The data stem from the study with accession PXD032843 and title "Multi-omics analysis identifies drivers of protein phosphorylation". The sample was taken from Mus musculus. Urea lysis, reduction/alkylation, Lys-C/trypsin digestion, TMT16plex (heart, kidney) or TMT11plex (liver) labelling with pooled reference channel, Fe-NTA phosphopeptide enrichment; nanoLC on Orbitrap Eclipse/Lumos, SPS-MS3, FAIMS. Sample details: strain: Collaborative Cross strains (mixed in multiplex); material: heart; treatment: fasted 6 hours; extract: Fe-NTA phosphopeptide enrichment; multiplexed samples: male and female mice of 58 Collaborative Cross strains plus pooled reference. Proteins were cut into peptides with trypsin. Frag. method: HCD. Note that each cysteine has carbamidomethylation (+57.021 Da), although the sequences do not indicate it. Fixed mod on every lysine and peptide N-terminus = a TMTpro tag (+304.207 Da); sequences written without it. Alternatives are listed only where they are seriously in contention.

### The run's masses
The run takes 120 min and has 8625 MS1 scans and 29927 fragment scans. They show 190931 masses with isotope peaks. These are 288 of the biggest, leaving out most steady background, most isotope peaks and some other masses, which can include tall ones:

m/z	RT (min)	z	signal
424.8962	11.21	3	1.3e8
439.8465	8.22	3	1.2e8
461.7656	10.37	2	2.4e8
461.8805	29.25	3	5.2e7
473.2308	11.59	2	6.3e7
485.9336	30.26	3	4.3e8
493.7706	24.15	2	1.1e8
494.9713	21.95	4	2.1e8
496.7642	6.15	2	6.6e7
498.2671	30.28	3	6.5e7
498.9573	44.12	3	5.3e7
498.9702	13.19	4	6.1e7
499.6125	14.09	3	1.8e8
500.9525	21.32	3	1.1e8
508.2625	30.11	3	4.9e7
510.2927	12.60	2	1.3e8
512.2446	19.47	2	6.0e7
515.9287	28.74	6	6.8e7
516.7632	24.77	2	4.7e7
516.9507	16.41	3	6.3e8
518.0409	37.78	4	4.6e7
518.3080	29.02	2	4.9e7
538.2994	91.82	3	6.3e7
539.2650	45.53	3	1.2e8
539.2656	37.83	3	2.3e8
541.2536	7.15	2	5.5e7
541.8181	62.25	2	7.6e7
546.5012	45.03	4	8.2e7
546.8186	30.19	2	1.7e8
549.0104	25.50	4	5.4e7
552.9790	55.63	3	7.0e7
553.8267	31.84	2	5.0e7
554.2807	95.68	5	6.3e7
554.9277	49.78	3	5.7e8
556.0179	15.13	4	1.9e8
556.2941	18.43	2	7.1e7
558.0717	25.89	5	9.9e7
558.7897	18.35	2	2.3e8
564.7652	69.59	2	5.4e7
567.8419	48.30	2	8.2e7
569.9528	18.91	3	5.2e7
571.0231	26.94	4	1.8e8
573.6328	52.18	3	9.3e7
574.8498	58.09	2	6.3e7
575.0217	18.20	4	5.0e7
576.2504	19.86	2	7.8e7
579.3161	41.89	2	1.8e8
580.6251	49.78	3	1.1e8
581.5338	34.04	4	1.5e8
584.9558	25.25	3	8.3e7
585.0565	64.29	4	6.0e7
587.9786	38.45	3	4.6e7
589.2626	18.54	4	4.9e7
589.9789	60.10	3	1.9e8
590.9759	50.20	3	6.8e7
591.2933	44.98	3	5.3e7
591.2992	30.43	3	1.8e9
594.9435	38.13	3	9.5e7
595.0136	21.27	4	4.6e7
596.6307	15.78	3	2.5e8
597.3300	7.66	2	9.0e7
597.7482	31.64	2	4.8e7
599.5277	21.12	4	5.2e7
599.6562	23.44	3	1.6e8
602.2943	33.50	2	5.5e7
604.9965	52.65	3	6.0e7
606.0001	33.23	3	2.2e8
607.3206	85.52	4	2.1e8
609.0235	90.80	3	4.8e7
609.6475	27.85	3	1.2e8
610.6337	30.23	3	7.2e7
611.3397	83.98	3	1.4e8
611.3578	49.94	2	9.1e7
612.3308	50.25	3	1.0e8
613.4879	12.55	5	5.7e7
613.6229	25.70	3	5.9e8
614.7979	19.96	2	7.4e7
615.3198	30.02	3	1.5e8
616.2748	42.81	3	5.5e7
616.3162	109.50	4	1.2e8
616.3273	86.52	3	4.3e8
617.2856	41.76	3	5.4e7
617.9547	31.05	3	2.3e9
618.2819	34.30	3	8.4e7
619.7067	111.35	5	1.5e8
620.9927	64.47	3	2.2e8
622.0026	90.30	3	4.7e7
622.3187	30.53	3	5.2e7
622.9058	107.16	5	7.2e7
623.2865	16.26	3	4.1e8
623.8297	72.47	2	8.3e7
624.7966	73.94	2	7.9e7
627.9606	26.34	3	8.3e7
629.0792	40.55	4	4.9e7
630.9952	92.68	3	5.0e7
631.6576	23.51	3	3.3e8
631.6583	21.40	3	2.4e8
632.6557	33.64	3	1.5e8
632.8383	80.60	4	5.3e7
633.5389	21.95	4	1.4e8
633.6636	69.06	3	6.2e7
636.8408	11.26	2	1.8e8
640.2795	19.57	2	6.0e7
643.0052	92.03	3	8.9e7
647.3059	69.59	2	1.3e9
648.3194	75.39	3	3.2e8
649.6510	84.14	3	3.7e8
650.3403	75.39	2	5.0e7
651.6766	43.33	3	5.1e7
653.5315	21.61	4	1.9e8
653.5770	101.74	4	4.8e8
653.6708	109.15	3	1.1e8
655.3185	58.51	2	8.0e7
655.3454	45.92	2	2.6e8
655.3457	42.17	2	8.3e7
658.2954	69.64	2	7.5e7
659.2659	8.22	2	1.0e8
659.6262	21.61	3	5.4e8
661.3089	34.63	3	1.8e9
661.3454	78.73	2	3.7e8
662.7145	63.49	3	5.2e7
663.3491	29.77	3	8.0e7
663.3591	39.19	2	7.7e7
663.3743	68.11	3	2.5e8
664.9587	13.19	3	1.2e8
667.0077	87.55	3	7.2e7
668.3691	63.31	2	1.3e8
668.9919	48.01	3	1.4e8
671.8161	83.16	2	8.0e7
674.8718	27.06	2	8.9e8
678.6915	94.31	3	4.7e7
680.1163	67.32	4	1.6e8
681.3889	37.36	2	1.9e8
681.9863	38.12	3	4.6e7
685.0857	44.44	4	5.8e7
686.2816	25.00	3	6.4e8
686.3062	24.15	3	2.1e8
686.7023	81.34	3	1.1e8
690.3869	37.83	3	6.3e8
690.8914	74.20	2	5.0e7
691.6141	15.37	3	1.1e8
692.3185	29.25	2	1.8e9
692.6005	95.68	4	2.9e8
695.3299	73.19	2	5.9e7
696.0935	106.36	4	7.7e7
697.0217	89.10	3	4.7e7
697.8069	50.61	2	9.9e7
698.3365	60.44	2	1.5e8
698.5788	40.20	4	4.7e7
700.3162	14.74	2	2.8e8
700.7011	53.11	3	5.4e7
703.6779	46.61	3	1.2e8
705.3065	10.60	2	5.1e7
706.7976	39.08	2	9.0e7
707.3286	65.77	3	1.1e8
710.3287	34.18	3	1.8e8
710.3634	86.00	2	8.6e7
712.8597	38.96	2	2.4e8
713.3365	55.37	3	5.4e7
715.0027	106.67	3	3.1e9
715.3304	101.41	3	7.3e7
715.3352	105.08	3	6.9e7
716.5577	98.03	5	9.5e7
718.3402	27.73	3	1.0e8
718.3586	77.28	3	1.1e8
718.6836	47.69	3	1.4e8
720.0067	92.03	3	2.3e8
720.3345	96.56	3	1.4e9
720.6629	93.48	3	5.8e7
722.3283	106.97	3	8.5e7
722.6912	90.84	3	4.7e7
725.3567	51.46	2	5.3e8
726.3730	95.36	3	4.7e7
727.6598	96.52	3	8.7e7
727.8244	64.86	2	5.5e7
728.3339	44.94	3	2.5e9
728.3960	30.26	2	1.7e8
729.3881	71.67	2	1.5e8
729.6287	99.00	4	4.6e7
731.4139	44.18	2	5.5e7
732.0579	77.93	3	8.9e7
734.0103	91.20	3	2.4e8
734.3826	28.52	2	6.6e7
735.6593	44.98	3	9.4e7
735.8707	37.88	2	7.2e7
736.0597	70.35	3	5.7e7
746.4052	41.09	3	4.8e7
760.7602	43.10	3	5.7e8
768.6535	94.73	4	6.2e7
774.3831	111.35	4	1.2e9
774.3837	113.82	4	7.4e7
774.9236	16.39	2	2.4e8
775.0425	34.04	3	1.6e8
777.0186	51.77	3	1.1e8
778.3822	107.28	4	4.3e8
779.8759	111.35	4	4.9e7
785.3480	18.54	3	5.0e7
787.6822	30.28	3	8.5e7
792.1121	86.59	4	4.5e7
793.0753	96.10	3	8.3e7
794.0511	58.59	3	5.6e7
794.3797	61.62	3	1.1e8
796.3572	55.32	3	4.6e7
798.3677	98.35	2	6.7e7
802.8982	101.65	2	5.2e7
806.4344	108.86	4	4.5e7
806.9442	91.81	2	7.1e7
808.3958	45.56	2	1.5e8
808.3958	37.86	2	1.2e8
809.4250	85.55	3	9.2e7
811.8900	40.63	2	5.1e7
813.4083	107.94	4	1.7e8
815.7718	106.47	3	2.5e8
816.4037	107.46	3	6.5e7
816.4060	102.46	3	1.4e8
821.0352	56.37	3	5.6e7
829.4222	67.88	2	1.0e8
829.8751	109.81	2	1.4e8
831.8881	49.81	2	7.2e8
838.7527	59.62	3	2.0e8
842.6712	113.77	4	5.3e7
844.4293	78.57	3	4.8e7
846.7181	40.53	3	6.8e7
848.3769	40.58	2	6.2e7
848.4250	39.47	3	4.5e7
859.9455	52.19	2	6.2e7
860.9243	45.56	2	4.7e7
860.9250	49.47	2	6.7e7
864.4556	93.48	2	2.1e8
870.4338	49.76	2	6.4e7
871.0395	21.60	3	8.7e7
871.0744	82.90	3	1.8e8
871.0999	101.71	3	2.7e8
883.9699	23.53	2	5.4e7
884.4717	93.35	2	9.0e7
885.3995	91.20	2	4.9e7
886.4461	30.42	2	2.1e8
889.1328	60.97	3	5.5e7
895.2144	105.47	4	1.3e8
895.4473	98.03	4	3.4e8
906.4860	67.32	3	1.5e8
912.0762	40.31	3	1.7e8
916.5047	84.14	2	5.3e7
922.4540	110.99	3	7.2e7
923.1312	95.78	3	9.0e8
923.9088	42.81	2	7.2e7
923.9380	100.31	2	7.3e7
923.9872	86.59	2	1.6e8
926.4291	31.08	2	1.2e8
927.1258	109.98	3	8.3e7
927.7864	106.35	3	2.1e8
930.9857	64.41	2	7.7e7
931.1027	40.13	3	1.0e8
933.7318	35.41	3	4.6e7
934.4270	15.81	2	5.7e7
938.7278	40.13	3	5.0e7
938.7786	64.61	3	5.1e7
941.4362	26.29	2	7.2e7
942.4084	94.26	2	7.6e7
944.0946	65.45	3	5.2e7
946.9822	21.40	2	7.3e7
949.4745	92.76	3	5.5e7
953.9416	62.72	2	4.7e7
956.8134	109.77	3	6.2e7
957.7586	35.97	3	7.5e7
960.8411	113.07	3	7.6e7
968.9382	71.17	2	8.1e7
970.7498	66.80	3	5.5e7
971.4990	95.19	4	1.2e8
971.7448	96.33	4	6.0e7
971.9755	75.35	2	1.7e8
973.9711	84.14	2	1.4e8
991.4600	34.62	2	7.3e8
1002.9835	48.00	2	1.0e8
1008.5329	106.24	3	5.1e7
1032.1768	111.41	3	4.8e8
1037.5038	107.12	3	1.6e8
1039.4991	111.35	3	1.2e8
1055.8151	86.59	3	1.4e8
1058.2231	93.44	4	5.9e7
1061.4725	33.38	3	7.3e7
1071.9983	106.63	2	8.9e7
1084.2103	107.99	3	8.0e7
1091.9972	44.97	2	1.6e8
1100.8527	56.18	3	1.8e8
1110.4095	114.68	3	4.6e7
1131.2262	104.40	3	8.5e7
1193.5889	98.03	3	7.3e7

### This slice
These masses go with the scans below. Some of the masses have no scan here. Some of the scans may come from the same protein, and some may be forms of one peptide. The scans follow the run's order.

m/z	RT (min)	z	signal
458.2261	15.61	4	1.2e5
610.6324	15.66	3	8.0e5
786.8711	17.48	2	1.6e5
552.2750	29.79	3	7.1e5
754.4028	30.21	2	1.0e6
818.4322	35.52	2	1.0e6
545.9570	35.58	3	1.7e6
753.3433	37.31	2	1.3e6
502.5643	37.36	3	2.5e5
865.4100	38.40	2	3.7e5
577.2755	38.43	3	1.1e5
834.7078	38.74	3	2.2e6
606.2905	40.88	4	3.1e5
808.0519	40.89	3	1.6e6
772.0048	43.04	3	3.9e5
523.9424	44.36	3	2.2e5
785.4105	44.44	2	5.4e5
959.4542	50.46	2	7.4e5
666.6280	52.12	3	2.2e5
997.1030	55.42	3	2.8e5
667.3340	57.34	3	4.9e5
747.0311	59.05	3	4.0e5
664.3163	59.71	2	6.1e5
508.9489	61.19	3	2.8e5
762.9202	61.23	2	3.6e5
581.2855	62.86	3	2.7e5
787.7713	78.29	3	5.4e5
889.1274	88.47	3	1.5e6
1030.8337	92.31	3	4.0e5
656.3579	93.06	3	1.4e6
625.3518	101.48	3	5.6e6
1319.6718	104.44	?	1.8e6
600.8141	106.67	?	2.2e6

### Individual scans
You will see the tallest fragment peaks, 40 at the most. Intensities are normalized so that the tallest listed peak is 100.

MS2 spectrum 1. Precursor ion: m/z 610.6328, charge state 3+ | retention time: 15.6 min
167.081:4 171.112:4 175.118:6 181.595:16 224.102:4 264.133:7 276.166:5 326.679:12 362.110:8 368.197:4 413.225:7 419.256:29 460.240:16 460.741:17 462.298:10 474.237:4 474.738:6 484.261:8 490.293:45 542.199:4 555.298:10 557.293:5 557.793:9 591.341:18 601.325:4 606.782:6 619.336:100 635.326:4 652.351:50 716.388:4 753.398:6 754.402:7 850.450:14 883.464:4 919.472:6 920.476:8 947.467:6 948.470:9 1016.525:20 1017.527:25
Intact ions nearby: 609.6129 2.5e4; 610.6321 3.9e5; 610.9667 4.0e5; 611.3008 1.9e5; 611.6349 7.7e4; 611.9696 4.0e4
Likeliest peptide: NAEPPS[Phospho]PTPAAHTR
Confidence: 99%
Lower-ranked matches: none found
Peaks accounted for:
- y1, 175.12
- y2, 276.17
- y6²⁺, 326.68
- internal PPS[Phospho], 362.11
- y7-H2O²⁺, 368.20
- y3, 413.23
- b1, 419.26
- y9-H3PO4²⁺, 460.24
- y9-H3PO4²⁺ iso1, 460.74
- a2, 462.30
- y4, 484.26
- b2, 490.29
- y5, 555.30
- y11-H3PO4²⁺, 557.29
- a3, 591.34
- b3-H2O, 601.33
- b3, 619.34
- y6-NH3, 635.33
- y6, 652.35
- b4, 716.39
- y7, 753.40
- y8, 850.45
- y9-H3PO4, 919.47
- y10-H3PO4, 1016.53
- y10-H3PO4 iso1, 1017.53

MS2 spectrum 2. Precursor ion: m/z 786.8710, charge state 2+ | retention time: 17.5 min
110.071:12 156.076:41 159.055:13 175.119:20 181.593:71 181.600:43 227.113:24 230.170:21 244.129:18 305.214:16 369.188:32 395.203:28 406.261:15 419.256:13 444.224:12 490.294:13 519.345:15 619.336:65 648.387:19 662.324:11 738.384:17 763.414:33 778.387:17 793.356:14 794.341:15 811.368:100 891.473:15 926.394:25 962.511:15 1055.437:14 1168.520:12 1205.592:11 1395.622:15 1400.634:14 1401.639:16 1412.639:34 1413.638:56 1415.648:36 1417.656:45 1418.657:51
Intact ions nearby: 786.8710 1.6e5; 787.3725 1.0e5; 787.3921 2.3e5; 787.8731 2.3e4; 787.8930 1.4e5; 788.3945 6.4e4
Compared with scan 1, the neutral mass is about 257.15 Da lighter. Shared peaks include scan 1's b1, b2 and b3. Moved by the same mass: scan 1's y3 to 156.08 (y1 here), y4 to 227.11 (y2 here), y6 to 395.20 (y4 here).
Likeliest peptide: NAEPPSPT[Phospho]PAAH
Confidence: 50%
Lower-ranked matches: NAEPPS[Phospho]PTPAAH (confidence 50%)
Peaks accounted for (first sequence):
- imm. H, 110.07
- y1, 156.08
- y2, 227.11
- whole tag, 305.21
- y4, 395.20
- b1, 419.26
- b2, 490.29
- b3, 619.34
- y7-H3PO4, 662.32
- b11-NH3, 1400.63
- b11-NH3 iso1, 1401.64
- b11, 1417.66
- b11 iso1, 1418.66

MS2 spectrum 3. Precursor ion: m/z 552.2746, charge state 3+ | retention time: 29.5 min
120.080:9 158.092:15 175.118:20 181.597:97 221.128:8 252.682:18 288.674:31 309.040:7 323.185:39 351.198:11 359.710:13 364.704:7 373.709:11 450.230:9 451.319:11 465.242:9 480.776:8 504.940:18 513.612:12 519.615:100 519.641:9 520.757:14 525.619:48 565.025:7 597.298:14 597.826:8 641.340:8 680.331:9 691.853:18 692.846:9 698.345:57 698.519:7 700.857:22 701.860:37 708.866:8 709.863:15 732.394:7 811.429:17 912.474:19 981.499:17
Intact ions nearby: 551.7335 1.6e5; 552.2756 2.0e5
Likeliest peptide: RDS[Phospho]TITFSSTR
Confidence: 99%
Lower-ranked matches: none found
Peaks accounted for:
- imm. F, 120.08
- y1-NH3, 158.09
- y1, 175.12
- b2²⁺, 288.67
- b3-H3PO4²⁺, 323.19
- b4-H3PO4²⁺, 373.71
- y4, 450.23
- b6-H3PO4²⁺, 480.78
- p-H3PO4³⁺, 519.62
- b6-H2O²⁺, 520.76
- y5, 597.30
- b8-H3PO4²⁺, 597.83
- b9-H3PO4²⁺, 641.34
- y6-H2O, 680.33
- y6, 698.35
- y7, 811.43
- y8, 912.47
- y9-H3PO4, 981.50

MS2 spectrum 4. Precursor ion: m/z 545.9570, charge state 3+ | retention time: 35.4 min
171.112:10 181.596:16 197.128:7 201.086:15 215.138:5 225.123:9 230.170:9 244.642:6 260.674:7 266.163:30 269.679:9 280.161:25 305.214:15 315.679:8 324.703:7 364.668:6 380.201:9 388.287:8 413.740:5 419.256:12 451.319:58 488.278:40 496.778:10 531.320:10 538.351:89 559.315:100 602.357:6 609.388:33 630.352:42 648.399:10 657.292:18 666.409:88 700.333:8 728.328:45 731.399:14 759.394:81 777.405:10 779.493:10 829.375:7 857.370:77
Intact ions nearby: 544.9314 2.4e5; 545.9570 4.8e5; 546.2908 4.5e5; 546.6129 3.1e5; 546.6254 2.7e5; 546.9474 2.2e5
Likeliest peptide: NS[Phospho]AAELGASK
Confidence: 99%
Lower-ranked matches: none found
Peaks accounted for:
- internal LG, 171.11
- internal AE, 201.09
- y2-H2O²⁺, 260.67
- y2²⁺, 269.68
- whole tag, 305.21
- y4-H2O²⁺, 324.70
- b1, 419.26
- y1, 451.32
- b2-H3PO4, 488.28
- y2, 538.35
- b3-H3PO4, 559.32
- y3, 609.39
- b4-H3PO4, 630.35
- y4-H2O, 648.40
- b3, 657.29
- y4, 666.41
- a4, 700.33
- b4, 728.33
- b5-H3PO4, 759.39
- y5, 779.49
- a5, 829.38
- b5, 857.37

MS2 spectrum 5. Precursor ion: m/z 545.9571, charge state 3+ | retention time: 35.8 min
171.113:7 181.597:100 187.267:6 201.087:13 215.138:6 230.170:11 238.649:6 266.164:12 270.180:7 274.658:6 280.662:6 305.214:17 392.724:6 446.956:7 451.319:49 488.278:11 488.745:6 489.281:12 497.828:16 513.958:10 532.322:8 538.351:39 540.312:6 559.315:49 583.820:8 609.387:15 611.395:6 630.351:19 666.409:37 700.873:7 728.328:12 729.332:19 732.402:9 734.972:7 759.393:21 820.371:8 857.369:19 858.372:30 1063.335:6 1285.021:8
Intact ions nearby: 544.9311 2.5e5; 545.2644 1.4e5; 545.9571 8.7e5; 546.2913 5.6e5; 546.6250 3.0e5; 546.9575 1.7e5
Same precursor as scan 4 and at about the same time. The peaks in common include that scan's b4, b5, y1, y2, y3 and y4.
Likeliest peptide: NS[Phospho]AAELGASK
Confidence: 99%
Lower-ranked matches: none found
Peaks accounted for:
- internal LG, 171.11
- internal AE, 201.09
- whole tag, 305.21
- y1, 451.32
- b2-H3PO4, 488.28
- y2, 538.35
- b3-H3PO4, 559.32
- y3, 609.39
- b4-H3PO4, 630.35
- y4, 666.41
- b4, 728.33
- b5-H3PO4, 759.39
- b5, 857.37

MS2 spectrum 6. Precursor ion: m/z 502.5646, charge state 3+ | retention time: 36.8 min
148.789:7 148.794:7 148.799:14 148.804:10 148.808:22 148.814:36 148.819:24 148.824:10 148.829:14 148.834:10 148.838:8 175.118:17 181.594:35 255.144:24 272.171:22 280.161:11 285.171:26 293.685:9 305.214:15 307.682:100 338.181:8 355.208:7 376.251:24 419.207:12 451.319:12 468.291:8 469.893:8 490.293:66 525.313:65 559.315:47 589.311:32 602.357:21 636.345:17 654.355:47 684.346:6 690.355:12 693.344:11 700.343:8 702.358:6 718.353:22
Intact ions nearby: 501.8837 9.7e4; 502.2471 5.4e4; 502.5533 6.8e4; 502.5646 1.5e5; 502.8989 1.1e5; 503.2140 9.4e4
Likeliest peptide: ANS[Phospho]MEGLM[Oxidation]PR
Confidence: 99%
Lower-ranked matches: none found
Peaks accounted for:
- y1, 175.12
- y2-NH3, 255.14
- y2, 272.17
- whole tag, 305.21
- y3-CH4SO, 355.21
- b1, 376.25
- y3, 419.21
- y4-CH4SO, 468.29
- b2, 490.29
- y5-CH4SO, 525.31
- b3-H3PO4, 559.32
- y5, 589.31
- y6-CH4SO, 654.36
- b4-H3PO4, 690.36
- y6-H2O, 700.34
- y6, 718.35

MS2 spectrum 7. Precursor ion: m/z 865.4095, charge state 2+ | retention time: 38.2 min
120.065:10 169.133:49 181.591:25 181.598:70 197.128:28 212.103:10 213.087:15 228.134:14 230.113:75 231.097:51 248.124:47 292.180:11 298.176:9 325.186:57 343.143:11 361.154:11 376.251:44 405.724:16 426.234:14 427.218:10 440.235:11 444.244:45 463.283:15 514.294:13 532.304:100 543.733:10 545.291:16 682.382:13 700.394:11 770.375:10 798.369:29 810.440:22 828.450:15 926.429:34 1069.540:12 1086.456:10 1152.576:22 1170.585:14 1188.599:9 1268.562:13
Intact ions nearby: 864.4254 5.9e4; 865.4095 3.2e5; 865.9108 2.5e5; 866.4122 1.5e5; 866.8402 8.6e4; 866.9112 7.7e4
Likeliest peptide: ASS[Phospho]PAQCVTPVQT
Confidence: 99%
Lower-ranked matches: none found
Peaks accounted for:
- y1, 120.07
- internal PV-CO, 169.13
- internal PV, 197.13
- internal VQ, 228.13
- y2-H2O, 230.11
- y2-NH3, 231.10
- y2, 248.12
- internal VTP, 298.18
- internal PVQ, 325.19
- internal CVT-H2O, 343.14
- internal CVT, 361.15
- b1, 376.25
- y4-H2O, 426.23
- y4-NH3, 427.22
- y4, 444.24
- b2, 463.28
- b3-H3PO4, 532.30
- y5, 545.29
- b5-H3PO4, 700.39
- a5, 770.38
- b5, 798.37
- b6-H3PO4, 828.45
- b6, 926.43
- b7, 1086.46
- b9-H3PO4, 1188.60
- b9-H2O, 1268.56

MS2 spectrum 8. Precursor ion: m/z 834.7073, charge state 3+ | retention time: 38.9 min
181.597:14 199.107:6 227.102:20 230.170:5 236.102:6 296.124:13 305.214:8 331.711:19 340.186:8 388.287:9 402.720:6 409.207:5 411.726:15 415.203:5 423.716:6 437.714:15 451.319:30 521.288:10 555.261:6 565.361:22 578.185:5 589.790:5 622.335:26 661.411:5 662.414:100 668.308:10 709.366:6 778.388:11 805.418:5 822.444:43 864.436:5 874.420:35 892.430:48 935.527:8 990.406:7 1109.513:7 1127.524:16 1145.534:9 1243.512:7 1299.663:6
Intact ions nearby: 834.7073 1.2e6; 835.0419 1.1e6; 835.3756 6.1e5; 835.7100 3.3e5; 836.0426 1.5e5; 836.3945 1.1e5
Likeliest peptide: SETSS[Phospho]NPSS[Phospho]PEICPNK
Confidence: 70%
Lower-ranked matches: SETSS[Phospho]NPS[Phospho]SPEICPNK (confidence 25%)
Peaks accounted for (first sequence):
- internal PE-CO, 199.11
- internal PE, 227.10
- whole tag, 305.21
- y3²⁺, 331.71
- internal PEI, 340.19
- y4²⁺, 411.73
- y1, 451.32
- b2, 521.29
- y2, 565.36
- internal PSS[Phospho]PE, 578.19
- b3, 622.34
- y3, 662.41
- b4, 709.37
- b5-H3PO4, 778.39
- y4-NH3, 805.42
- y4, 822.44
- b6-H3PO4, 892.43
- y5, 935.53
- b6, 990.41
- b9-H3PO4, 1243.51

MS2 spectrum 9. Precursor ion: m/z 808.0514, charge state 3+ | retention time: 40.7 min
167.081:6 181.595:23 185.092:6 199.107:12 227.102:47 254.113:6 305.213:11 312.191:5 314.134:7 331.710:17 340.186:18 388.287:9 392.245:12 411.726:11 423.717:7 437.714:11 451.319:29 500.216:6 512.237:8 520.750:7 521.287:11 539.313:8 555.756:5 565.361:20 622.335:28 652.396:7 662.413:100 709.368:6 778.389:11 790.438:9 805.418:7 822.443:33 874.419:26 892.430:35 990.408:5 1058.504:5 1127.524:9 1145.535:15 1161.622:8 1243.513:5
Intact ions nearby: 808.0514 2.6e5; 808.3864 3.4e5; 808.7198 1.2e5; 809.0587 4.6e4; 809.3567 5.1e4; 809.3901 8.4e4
Likeliest peptide: SETSS[Phospho]NPSSPEICPNK
Confidence: 90%
Lower-ranked matches: none found
Peaks accounted for:
- internal PS-H2O, 167.08
- internal PS, 185.09
- internal PE-CO, 199.11
- internal PE, 227.10
- whole tag, 305.21
- internal SPE, 314.13
- y3²⁺, 331.71
- internal PEI, 340.19
- b1, 392.25
- y4²⁺, 411.73
- y1, 451.32
- internal PEIC, 500.22
- b2, 521.29
- y2, 565.36
- b3, 622.34
- y3, 662.41
- b4, 709.37
- b5-H3PO4, 778.39
- y4-NH3, 805.42
- y4, 822.44
- b6-H3PO4, 892.43
- b6, 990.41
- y7, 1161.62
- b9-H2O, 1243.51

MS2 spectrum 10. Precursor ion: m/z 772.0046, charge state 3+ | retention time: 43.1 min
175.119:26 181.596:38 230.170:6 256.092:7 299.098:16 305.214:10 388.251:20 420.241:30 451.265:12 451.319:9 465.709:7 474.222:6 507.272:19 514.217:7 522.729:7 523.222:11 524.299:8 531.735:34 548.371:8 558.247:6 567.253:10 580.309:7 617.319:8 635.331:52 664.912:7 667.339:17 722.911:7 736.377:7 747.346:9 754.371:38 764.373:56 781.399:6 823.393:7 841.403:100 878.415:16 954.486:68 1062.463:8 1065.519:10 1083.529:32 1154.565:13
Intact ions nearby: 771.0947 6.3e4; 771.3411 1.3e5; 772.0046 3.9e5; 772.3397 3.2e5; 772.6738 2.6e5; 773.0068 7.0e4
Likeliest peptide: DSQENS[Phospho]DAELSSSEYIR
Confidence: 99%
Lower-ranked matches: none found
Peaks accounted for:
- y1, 175.12
- whole tag, 305.21
- b1, 420.24
- y3, 451.27
- b2, 507.27
- y4, 580.31
- b3-H2O, 617.32
- b3, 635.33
- y5, 667.34
- a4, 736.38
- b4-NH3, 747.35
- y6, 754.37
- b4, 764.37
- y7-H2O, 823.39
- y7, 841.40
- b5, 878.42
- y8, 954.49
- b7-H3PO4, 1062.46
- y9-H2O, 1065.52
- y9, 1083.53
- y10, 1154.57

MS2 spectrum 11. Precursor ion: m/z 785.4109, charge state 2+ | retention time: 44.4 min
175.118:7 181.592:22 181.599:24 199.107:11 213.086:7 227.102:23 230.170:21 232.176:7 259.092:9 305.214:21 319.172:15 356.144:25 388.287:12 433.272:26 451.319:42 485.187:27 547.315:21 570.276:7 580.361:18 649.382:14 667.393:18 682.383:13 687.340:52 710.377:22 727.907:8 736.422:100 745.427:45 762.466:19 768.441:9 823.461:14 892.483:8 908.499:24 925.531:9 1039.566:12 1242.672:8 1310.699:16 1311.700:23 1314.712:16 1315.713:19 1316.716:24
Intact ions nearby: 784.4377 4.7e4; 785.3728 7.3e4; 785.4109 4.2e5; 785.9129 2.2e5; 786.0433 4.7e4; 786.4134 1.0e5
Likeliest peptide: QNYLS[Phospho]EK
Confidence: 99%
Lower-ranked matches: none found
Peaks accounted for:
- whole tag, 305.21
- b1, 433.27
- y1, 451.32
- b2, 547.32
- y2, 580.36
- y3-H3PO4, 649.38
- a3, 682.38
- b3, 710.38
- p-H3PO4²⁺, 736.42
- y4-H3PO4, 762.47
- b4, 823.46
- b5-H3PO4, 892.48
- y5-H3PO4, 925.53
- y6-H3PO4, 1039.57

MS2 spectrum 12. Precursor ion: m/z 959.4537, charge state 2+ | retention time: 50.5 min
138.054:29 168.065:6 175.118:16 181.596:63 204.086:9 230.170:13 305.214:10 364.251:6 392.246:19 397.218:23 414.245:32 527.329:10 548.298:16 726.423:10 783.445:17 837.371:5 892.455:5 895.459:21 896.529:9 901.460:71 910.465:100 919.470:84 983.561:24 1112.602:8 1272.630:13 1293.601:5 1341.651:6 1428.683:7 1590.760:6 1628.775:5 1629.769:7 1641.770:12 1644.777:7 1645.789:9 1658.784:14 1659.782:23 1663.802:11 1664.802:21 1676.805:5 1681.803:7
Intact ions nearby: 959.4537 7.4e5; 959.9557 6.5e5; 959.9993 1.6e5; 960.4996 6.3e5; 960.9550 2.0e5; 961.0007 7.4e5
Likeliest peptide: SSS[Phospho]CESLGAQLPAAR
Confidence: 90%
Lower-ranked matches: SS[Phospho]SCESLGAQLPAAR (confidence 10%)
Peaks accounted for (first sequence):
- y1, 175.12
- whole tag, 305.21
- a1, 364.25
- b1, 392.25
- y4-NH3, 397.22
- y4, 414.25
- y5, 527.33
- b3-H3PO4, 548.30
- y7, 726.42
- y8, 783.45
- b5-H3PO4, 837.37
- y9, 896.53
- p-H3PO4²⁺, 910.47
- y10, 983.56
- y11, 1112.60
- y12, 1272.63
- b10-H3PO4, 1293.60
- y13-H3PO4, 1341.65
- y14-H3PO4, 1428.68

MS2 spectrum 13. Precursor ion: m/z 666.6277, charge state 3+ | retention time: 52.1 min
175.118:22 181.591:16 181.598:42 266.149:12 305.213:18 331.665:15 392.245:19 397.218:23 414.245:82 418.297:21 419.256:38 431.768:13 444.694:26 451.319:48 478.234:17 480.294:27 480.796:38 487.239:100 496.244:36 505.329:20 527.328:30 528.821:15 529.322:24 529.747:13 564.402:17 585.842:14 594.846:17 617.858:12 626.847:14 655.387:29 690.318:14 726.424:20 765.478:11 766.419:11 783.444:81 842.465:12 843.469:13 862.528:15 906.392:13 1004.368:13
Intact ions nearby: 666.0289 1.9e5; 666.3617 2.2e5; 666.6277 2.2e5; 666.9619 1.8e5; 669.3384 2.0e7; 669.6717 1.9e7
Likeliest peptide: SSS[Phospho]CES[Phospho]LGAQLPAAR
Confidence: 40%
Lower-ranked matches: SS[Phospho]SCES[Phospho]LGAQLPAAR (confidence 35%); SS[Phospho]S[Phospho]CESLGAQLPAAR (confidence 25%)
Peaks accounted for (first sequence):
- y1, 175.12
- whole tag, 305.21
- b1, 392.25
- y4-NH3, 397.22
- y4, 414.25
- y5, 527.33
- y6, 655.39
- y7, 726.42
- y8-NH3, 766.42
- y8, 783.44
- b6-H3PO4, 1004.37

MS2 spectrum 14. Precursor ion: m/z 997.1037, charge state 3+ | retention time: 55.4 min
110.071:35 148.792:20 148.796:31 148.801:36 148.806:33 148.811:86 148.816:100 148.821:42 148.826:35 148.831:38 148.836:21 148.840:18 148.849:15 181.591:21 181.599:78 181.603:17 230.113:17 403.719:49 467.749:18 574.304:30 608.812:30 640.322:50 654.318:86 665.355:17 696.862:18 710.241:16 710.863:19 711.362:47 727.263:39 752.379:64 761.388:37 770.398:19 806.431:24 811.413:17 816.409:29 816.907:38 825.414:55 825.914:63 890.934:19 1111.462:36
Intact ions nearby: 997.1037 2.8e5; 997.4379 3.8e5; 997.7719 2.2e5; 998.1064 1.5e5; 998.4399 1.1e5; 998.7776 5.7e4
Likeliest peptide: RTEDQVNCLTQMPSSIHS[Phospho]DGESN
Confidence: 40%
Lower-ranked matches: RTEDQVNCLTQMPSSIHSDGES[Phospho]N (confidence 40%); RTEDQVNCLTQMPSS[Phospho]IHSDGESN (confidence 5%); another sequence or form (confidence 15%)
Peaks accounted for (first sequence):
- imm. H, 110.07
- b4²⁺, 403.72
- b5²⁺, 467.75
- b7²⁺, 574.30
- b8²⁺, 654.32
- b9²⁺, 710.86
- y7-H3PO4, 727.26
- b10-H2O²⁺, 752.38
- b10²⁺, 761.39
- b4, 806.43
- b11-H2O²⁺, 816.41
- b11-NH3²⁺, 816.91
- b11²⁺, 825.41
- b11²⁺ iso1, 825.91
- b12²⁺, 890.93
- y11-H3PO4, 1111.46

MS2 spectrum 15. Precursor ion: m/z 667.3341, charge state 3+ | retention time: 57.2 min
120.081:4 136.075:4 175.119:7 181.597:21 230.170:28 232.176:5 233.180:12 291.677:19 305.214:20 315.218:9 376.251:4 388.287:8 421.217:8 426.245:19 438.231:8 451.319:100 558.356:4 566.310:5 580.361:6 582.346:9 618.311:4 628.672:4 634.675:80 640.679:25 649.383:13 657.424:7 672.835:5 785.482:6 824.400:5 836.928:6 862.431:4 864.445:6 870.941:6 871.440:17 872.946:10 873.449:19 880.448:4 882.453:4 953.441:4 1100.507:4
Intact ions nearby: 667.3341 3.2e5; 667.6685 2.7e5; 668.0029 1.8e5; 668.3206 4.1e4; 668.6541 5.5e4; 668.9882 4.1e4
Likeliest peptide: ALS[Phospho]VQFEGSDRPPGR
Confidence: 99%
Lower-ranked matches: none found
Peaks accounted for:
- imm. F, 120.08
- y1, 175.12
- y5²⁺, 291.68
- whole tag, 305.21
- b1, 376.25
- y8²⁺, 421.22
- y4, 426.25
- b3-H3PO4, 558.36
- y5, 582.35
- p-H3PO4³⁺, 634.68
- b4-H3PO4, 657.42
- y12²⁺, 672.84
- b5-H3PO4, 785.48
- y8-NH3, 824.40
- y9-NH3, 953.44
- y10-NH3, 1100.51

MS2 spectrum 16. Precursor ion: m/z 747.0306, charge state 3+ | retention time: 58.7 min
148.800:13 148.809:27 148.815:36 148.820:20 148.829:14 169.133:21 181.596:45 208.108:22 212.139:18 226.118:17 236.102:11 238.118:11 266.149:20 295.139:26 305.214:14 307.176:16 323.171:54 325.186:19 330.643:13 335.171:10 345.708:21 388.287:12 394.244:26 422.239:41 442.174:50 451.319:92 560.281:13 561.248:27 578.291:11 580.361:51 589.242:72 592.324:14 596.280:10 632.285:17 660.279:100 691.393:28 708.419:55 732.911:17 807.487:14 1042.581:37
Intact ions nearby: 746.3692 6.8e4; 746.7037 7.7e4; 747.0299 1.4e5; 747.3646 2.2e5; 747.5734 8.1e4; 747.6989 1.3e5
Likeliest peptide: unassigned

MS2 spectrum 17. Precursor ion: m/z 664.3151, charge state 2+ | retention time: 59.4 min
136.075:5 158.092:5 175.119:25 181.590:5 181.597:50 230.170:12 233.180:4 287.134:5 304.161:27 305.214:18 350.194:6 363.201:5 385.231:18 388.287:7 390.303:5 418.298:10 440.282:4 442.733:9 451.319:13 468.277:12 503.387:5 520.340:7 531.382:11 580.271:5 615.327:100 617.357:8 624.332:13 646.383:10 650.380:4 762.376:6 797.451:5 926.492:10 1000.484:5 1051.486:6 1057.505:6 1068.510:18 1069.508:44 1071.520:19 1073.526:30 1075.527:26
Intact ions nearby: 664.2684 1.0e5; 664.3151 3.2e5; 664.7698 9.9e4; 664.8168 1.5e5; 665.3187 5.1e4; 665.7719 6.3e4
Likeliest peptide: YIS[Phospho]FEER
Confidence: 90%
Lower-ranked matches: none found
Peaks accounted for:
- imm. Y, 136.08
- y1-NH3, 158.09
- y1, 175.12
- y2-NH3, 287.13
- y2, 304.16
- whole tag, 305.21
- a1, 440.28
- b1, 468.28
- y4, 580.27
- p-H3PO4²⁺, 615.33
- b3-H3PO4, 650.38
- y6-H3PO4, 762.38
- b4-H3PO4, 797.45
- b5-H3PO4, 926.49

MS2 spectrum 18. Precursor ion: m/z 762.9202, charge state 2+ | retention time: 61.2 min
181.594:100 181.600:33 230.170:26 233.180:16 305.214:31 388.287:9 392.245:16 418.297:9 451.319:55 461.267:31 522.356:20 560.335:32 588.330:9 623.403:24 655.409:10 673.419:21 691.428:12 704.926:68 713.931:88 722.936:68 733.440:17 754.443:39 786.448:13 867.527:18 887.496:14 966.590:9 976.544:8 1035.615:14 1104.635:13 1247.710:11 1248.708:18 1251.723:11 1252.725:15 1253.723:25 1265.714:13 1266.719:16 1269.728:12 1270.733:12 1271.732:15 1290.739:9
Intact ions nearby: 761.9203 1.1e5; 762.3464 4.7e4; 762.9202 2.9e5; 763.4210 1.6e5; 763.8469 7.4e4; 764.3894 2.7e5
Likeliest peptide: SS[Phospho]VIMTAK
Confidence: 99%
Lower-ranked matches: none found
Peaks accounted for:
- whole tag, 305.21
- b1, 392.25
- y1, 451.32
- b2-H3PO4, 461.27
- y2, 522.36
- b3-H3PO4, 560.34
- y3, 623.40
- b4-H3PO4, 673.42
- p-H3PO4²⁺, 713.93
- y4, 754.44
- y5, 867.53
- y6, 966.59
- b7-H3PO4, 976.54
- y7-H3PO4, 1035.62

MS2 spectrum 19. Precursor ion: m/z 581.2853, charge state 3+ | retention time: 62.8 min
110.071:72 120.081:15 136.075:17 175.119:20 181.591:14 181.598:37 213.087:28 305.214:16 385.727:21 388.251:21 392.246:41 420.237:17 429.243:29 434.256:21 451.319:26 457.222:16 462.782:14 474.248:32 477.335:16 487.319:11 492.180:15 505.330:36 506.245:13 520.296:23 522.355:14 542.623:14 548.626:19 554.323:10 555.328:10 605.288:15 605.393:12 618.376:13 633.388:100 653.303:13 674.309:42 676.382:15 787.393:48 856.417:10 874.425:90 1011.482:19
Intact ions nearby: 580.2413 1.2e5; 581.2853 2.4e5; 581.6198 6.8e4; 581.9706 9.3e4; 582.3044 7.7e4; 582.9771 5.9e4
Likeliest peptide: SIQHSIS[Phospho]MPAMR
Confidence: 99%
Lower-ranked matches: none found
Peaks accounted for:
- imm. H, 110.07
- y1, 175.12
- whole tag, 305.21
- b4²⁺, 385.73
- b1, 392.25
- b5-H2O²⁺, 420.24
- b5²⁺, 429.24
- y4-NH3, 457.22
- y4, 474.25
- a2, 477.34
- b2-H2O, 487.32
- b2, 505.33
- y9-H3PO4²⁺, 506.25
- b7-H3PO4²⁺, 520.30
- p-H3PO4³⁺, 548.63
- y5, 605.29
- a3, 605.39
- b3, 633.39
- y6-H3PO4, 674.31
- y7-H3PO4, 787.39
- y8-H3PO4, 874.43
- y9-H3PO4, 1011.48

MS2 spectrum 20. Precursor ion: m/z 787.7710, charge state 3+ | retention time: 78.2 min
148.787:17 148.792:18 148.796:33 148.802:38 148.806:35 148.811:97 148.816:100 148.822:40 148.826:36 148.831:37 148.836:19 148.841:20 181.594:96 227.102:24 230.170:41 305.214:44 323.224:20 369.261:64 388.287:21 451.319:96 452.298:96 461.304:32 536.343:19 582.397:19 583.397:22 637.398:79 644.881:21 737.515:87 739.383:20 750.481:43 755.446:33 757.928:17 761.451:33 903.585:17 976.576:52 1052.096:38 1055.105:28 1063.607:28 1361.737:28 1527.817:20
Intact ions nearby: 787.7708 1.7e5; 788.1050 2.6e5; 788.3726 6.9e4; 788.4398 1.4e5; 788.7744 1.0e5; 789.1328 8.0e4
Likeliest peptide: KPS[Phospho]PAESPELWK
Confidence: 99%
Lower-ranked matches: none found
Peaks accounted for:
- whole tag, 305.21
- b1²⁺, 369.26
- y1, 451.32
- b3-H3PO4²⁺, 452.30
- b5-H3PO4²⁺, 536.34
- y2, 637.40
- b1, 737.52
- y3, 750.48
- b3-H3PO4, 903.59
- y5, 976.58
- y6, 1063.61

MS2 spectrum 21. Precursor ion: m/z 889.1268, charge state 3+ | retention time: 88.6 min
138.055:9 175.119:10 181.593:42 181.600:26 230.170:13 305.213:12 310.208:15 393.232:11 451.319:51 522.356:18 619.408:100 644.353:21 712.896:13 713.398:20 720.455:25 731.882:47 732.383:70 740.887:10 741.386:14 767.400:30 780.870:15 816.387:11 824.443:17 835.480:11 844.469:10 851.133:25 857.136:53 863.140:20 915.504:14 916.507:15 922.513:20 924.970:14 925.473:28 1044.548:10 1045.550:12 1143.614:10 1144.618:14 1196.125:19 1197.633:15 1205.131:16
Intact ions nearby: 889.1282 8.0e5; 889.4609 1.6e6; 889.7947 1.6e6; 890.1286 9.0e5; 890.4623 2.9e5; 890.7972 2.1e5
Likeliest peptide: KSSTVS[Phospho]EDVEATVPMLQR
Confidence: 30%
Lower-ranked matches: KSS[Phospho]TVSEDVEATVPMLQR (confidence 25%); KSST[Phospho]VSEDVEATVPMLQR (confidence 15%); KS[Phospho]STVSEDVEATVPMLQR (confidence 15%)
Peaks accounted for (first sequence):
- y1, 175.12
- whole tag, 305.21
- y5, 644.35
- b8-H3PO4²⁺, 712.90
- b8-H3PO4²⁺ iso1, 713.40
- y7, 844.47
- y8, 915.50
- y8 iso1, 916.51
- y9, 1044.55
- y9 iso1, 1045.55
- y10, 1143.61
- y10 iso1, 1144.62

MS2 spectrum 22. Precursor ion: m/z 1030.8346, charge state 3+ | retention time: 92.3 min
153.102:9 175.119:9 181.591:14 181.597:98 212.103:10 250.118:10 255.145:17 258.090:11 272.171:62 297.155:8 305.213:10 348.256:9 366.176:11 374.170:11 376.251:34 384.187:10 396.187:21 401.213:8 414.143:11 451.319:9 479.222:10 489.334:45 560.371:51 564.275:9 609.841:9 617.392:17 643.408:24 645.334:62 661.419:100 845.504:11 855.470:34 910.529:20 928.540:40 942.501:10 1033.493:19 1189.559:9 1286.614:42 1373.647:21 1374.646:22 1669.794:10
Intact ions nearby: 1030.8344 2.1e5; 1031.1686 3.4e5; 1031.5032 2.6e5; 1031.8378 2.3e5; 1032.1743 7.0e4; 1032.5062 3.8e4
Likeliest peptide: ALATPST[Phospho]PPNSPAQSPCSSPLPFEPR
Confidence: 75%
Lower-ranked matches: ALATPSTPPNS[Phospho]PAQSPCSSPLPFEPR (confidence 20%)
Peaks accounted for (first sequence):
- y1, 175.12
- internal PN, 212.10
- y2-NH3, 255.15
- internal PC, 258.09
- y2, 272.17
- internal PAQ, 297.16
- whole tag, 305.21
- a1, 348.26
- internal PFE, 374.17
- b1, 376.25
- y3-NH3, 384.19
- internal PPNS, 396.19
- y3, 401.21
- b2, 489.33
- b3, 560.37
- internal PPNSPA, 564.28
- b4-H2O, 643.41
- y5, 645.33
- b4, 661.42
- b6, 845.50
- y7, 855.47
- b7-H3PO4, 928.54
- y8, 942.50
- y10, 1189.56
- y11, 1286.61
- y12, 1373.65
- y12 iso1, 1374.65
- y15, 1669.79

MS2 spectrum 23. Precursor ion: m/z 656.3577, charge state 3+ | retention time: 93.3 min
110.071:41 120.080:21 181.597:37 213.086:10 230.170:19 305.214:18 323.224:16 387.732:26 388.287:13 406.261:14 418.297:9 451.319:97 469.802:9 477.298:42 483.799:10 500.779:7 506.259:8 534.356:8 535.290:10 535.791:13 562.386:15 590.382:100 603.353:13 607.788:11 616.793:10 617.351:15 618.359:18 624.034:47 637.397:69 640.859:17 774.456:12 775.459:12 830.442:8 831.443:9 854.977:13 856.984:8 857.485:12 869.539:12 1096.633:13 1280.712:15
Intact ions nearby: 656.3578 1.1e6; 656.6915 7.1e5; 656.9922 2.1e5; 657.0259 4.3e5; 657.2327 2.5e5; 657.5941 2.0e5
Likeliest peptide: TALPLS[Phospho]PEHWK
Confidence: 99%
Lower-ranked matches: none found
Peaks accounted for:
- imm. H, 110.07
- whole tag, 305.21
- y3²⁺, 387.73
- b1, 406.26
- y1, 451.32
- b2, 477.30
- y5²⁺, 500.78
- y6-H3PO4²⁺, 535.29
- y6-H3PO4²⁺ iso1, 535.79
- a3, 562.39
- b3, 590.38
- y2, 637.40
- y3, 774.46
- b6-H3PO4, 869.54

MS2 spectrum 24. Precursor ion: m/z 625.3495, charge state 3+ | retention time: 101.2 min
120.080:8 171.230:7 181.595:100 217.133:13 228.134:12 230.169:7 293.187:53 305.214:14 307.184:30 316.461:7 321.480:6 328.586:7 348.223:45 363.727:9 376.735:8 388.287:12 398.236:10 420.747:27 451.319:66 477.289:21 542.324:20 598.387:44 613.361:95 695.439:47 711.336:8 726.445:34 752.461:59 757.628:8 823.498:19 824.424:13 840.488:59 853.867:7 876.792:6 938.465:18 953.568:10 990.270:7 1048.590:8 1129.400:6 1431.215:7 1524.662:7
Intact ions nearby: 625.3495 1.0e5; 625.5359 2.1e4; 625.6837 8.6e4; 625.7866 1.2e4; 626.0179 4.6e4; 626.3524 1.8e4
Likeliest peptide: unassigned

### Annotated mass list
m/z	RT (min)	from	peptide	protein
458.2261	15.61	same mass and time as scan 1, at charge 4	NAEPPS[Phospho]PTPAAHTR	Adcy6
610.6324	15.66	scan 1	NAEPPS[Phospho]PTPAAHTR	Adcy6
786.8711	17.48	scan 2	NAEPPSPT[Phospho]PAAH (site uncertain)	Adcy6
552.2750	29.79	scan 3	RDS[Phospho]TITFSSTR	Trak2
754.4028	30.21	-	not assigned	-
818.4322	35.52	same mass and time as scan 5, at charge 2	NS[Phospho]AAELGASK	She
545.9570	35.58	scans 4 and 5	NS[Phospho]AAELGASK	She
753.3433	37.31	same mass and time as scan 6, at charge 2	ANS[Phospho]MEGLM[Oxidation]PR	Adcy6
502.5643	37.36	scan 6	ANS[Phospho]MEGLM[Oxidation]PR	Adcy6
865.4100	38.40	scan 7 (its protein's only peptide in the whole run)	ASS[Phospho]PAQCVTPVQT	Mtmr2 (rests on one peptide)
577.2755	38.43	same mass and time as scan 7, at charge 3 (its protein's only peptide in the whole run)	ASS[Phospho]PAQCVTPVQT	Mtmr2 (rests on one peptide)
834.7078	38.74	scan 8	SETSS[Phospho]NPSS[Phospho]PEICPNK (site uncertain)	Rap1gap2
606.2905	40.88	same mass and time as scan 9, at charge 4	SETSS[Phospho]NPSSPEICPNK	Rap1gap2
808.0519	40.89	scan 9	SETSS[Phospho]NPSSPEICPNK	Rap1gap2
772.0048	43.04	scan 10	DSQENS[Phospho]DAELSSSEYIR	Champ1
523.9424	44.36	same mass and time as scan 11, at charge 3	QNYLS[Phospho]EK	Trak2
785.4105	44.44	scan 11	QNYLS[Phospho]EK	Trak2
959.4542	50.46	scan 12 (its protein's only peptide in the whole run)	SSS[Phospho]CESLGAQLPAAR (site uncertain)	Mtmr2 (rests on one peptide)
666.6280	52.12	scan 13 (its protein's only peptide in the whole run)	SSS[Phospho]CES[Phospho]LGAQLPAAR (site uncertain)	Mtmr2 (rests on one peptide)
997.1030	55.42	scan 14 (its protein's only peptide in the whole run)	RTEDQVNCLTQMPSSIHS[Phospho]DGESN (site uncertain)	Lrrc39 (rests on one peptide)
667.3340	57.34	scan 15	ALS[Phospho]VQFEGSDRPPGR	She
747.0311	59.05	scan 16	not assigned	-
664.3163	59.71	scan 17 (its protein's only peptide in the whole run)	YIS[Phospho]FEER	Fhl2 (rests on one peptide)
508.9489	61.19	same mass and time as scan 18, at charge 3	SS[Phospho]VIMTAK	Trak2
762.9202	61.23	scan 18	SS[Phospho]VIMTAK	Trak2
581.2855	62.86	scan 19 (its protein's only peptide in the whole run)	SIQHSIS[Phospho]MPAMR	Tpd52 (rests on one peptide)
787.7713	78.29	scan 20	KPS[Phospho]PAESPELWK	Champ1
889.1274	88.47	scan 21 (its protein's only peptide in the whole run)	KSSTVS[Phospho]EDVEATVPMLQR (site uncertain)	Lrrc8a (rests on one peptide)
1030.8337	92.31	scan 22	ALATPST[Phospho]PPNSPAQSPCSSPLPFEPR (site uncertain)	Trak2
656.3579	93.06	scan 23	TALPLS[Phospho]PEHWK	Champ1
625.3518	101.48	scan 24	not assigned	-
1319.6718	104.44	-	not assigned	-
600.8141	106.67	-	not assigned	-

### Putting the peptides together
- Scans 1, 2 and 6: 3 peptides of Adenylate cyclase type 6 (Adcy6, Q01341). These scans cover residues 48-61 and 571-580 of its 1165 residues.
- Scans 3, 11, 18 and 22: 4 peptides of Trafficking protein, kinesin binding 2 (Trak2, Q6P9N8). These scans cover residues 432-439, 492-498, 727-737 and 769-794 of its 913 residues.
- Scans 4, 5 and 15: 2 peptides of SH2 domain-containing adapter protein E (She, Q8BSD5). These scans cover residues 79-88 and 342-356 of its 492 residues.
- Scans 7, 12 and 13: 2 peptides of Phosphatidylinositol-3,5-bisphosphate 3-phosphatase MTMR2 (Mtmr2, Q9Z2D1). These scans cover residues 4-18 and 629-641 of its 643 residues.
- Scans 10, 20 and 23: 3 peptides of Chromosome alignment-maintaining phosphoprotein 1 (Champ1, Q8K327). These scans cover residues 270-281, 389-399 and 612-628 of its 802 residues.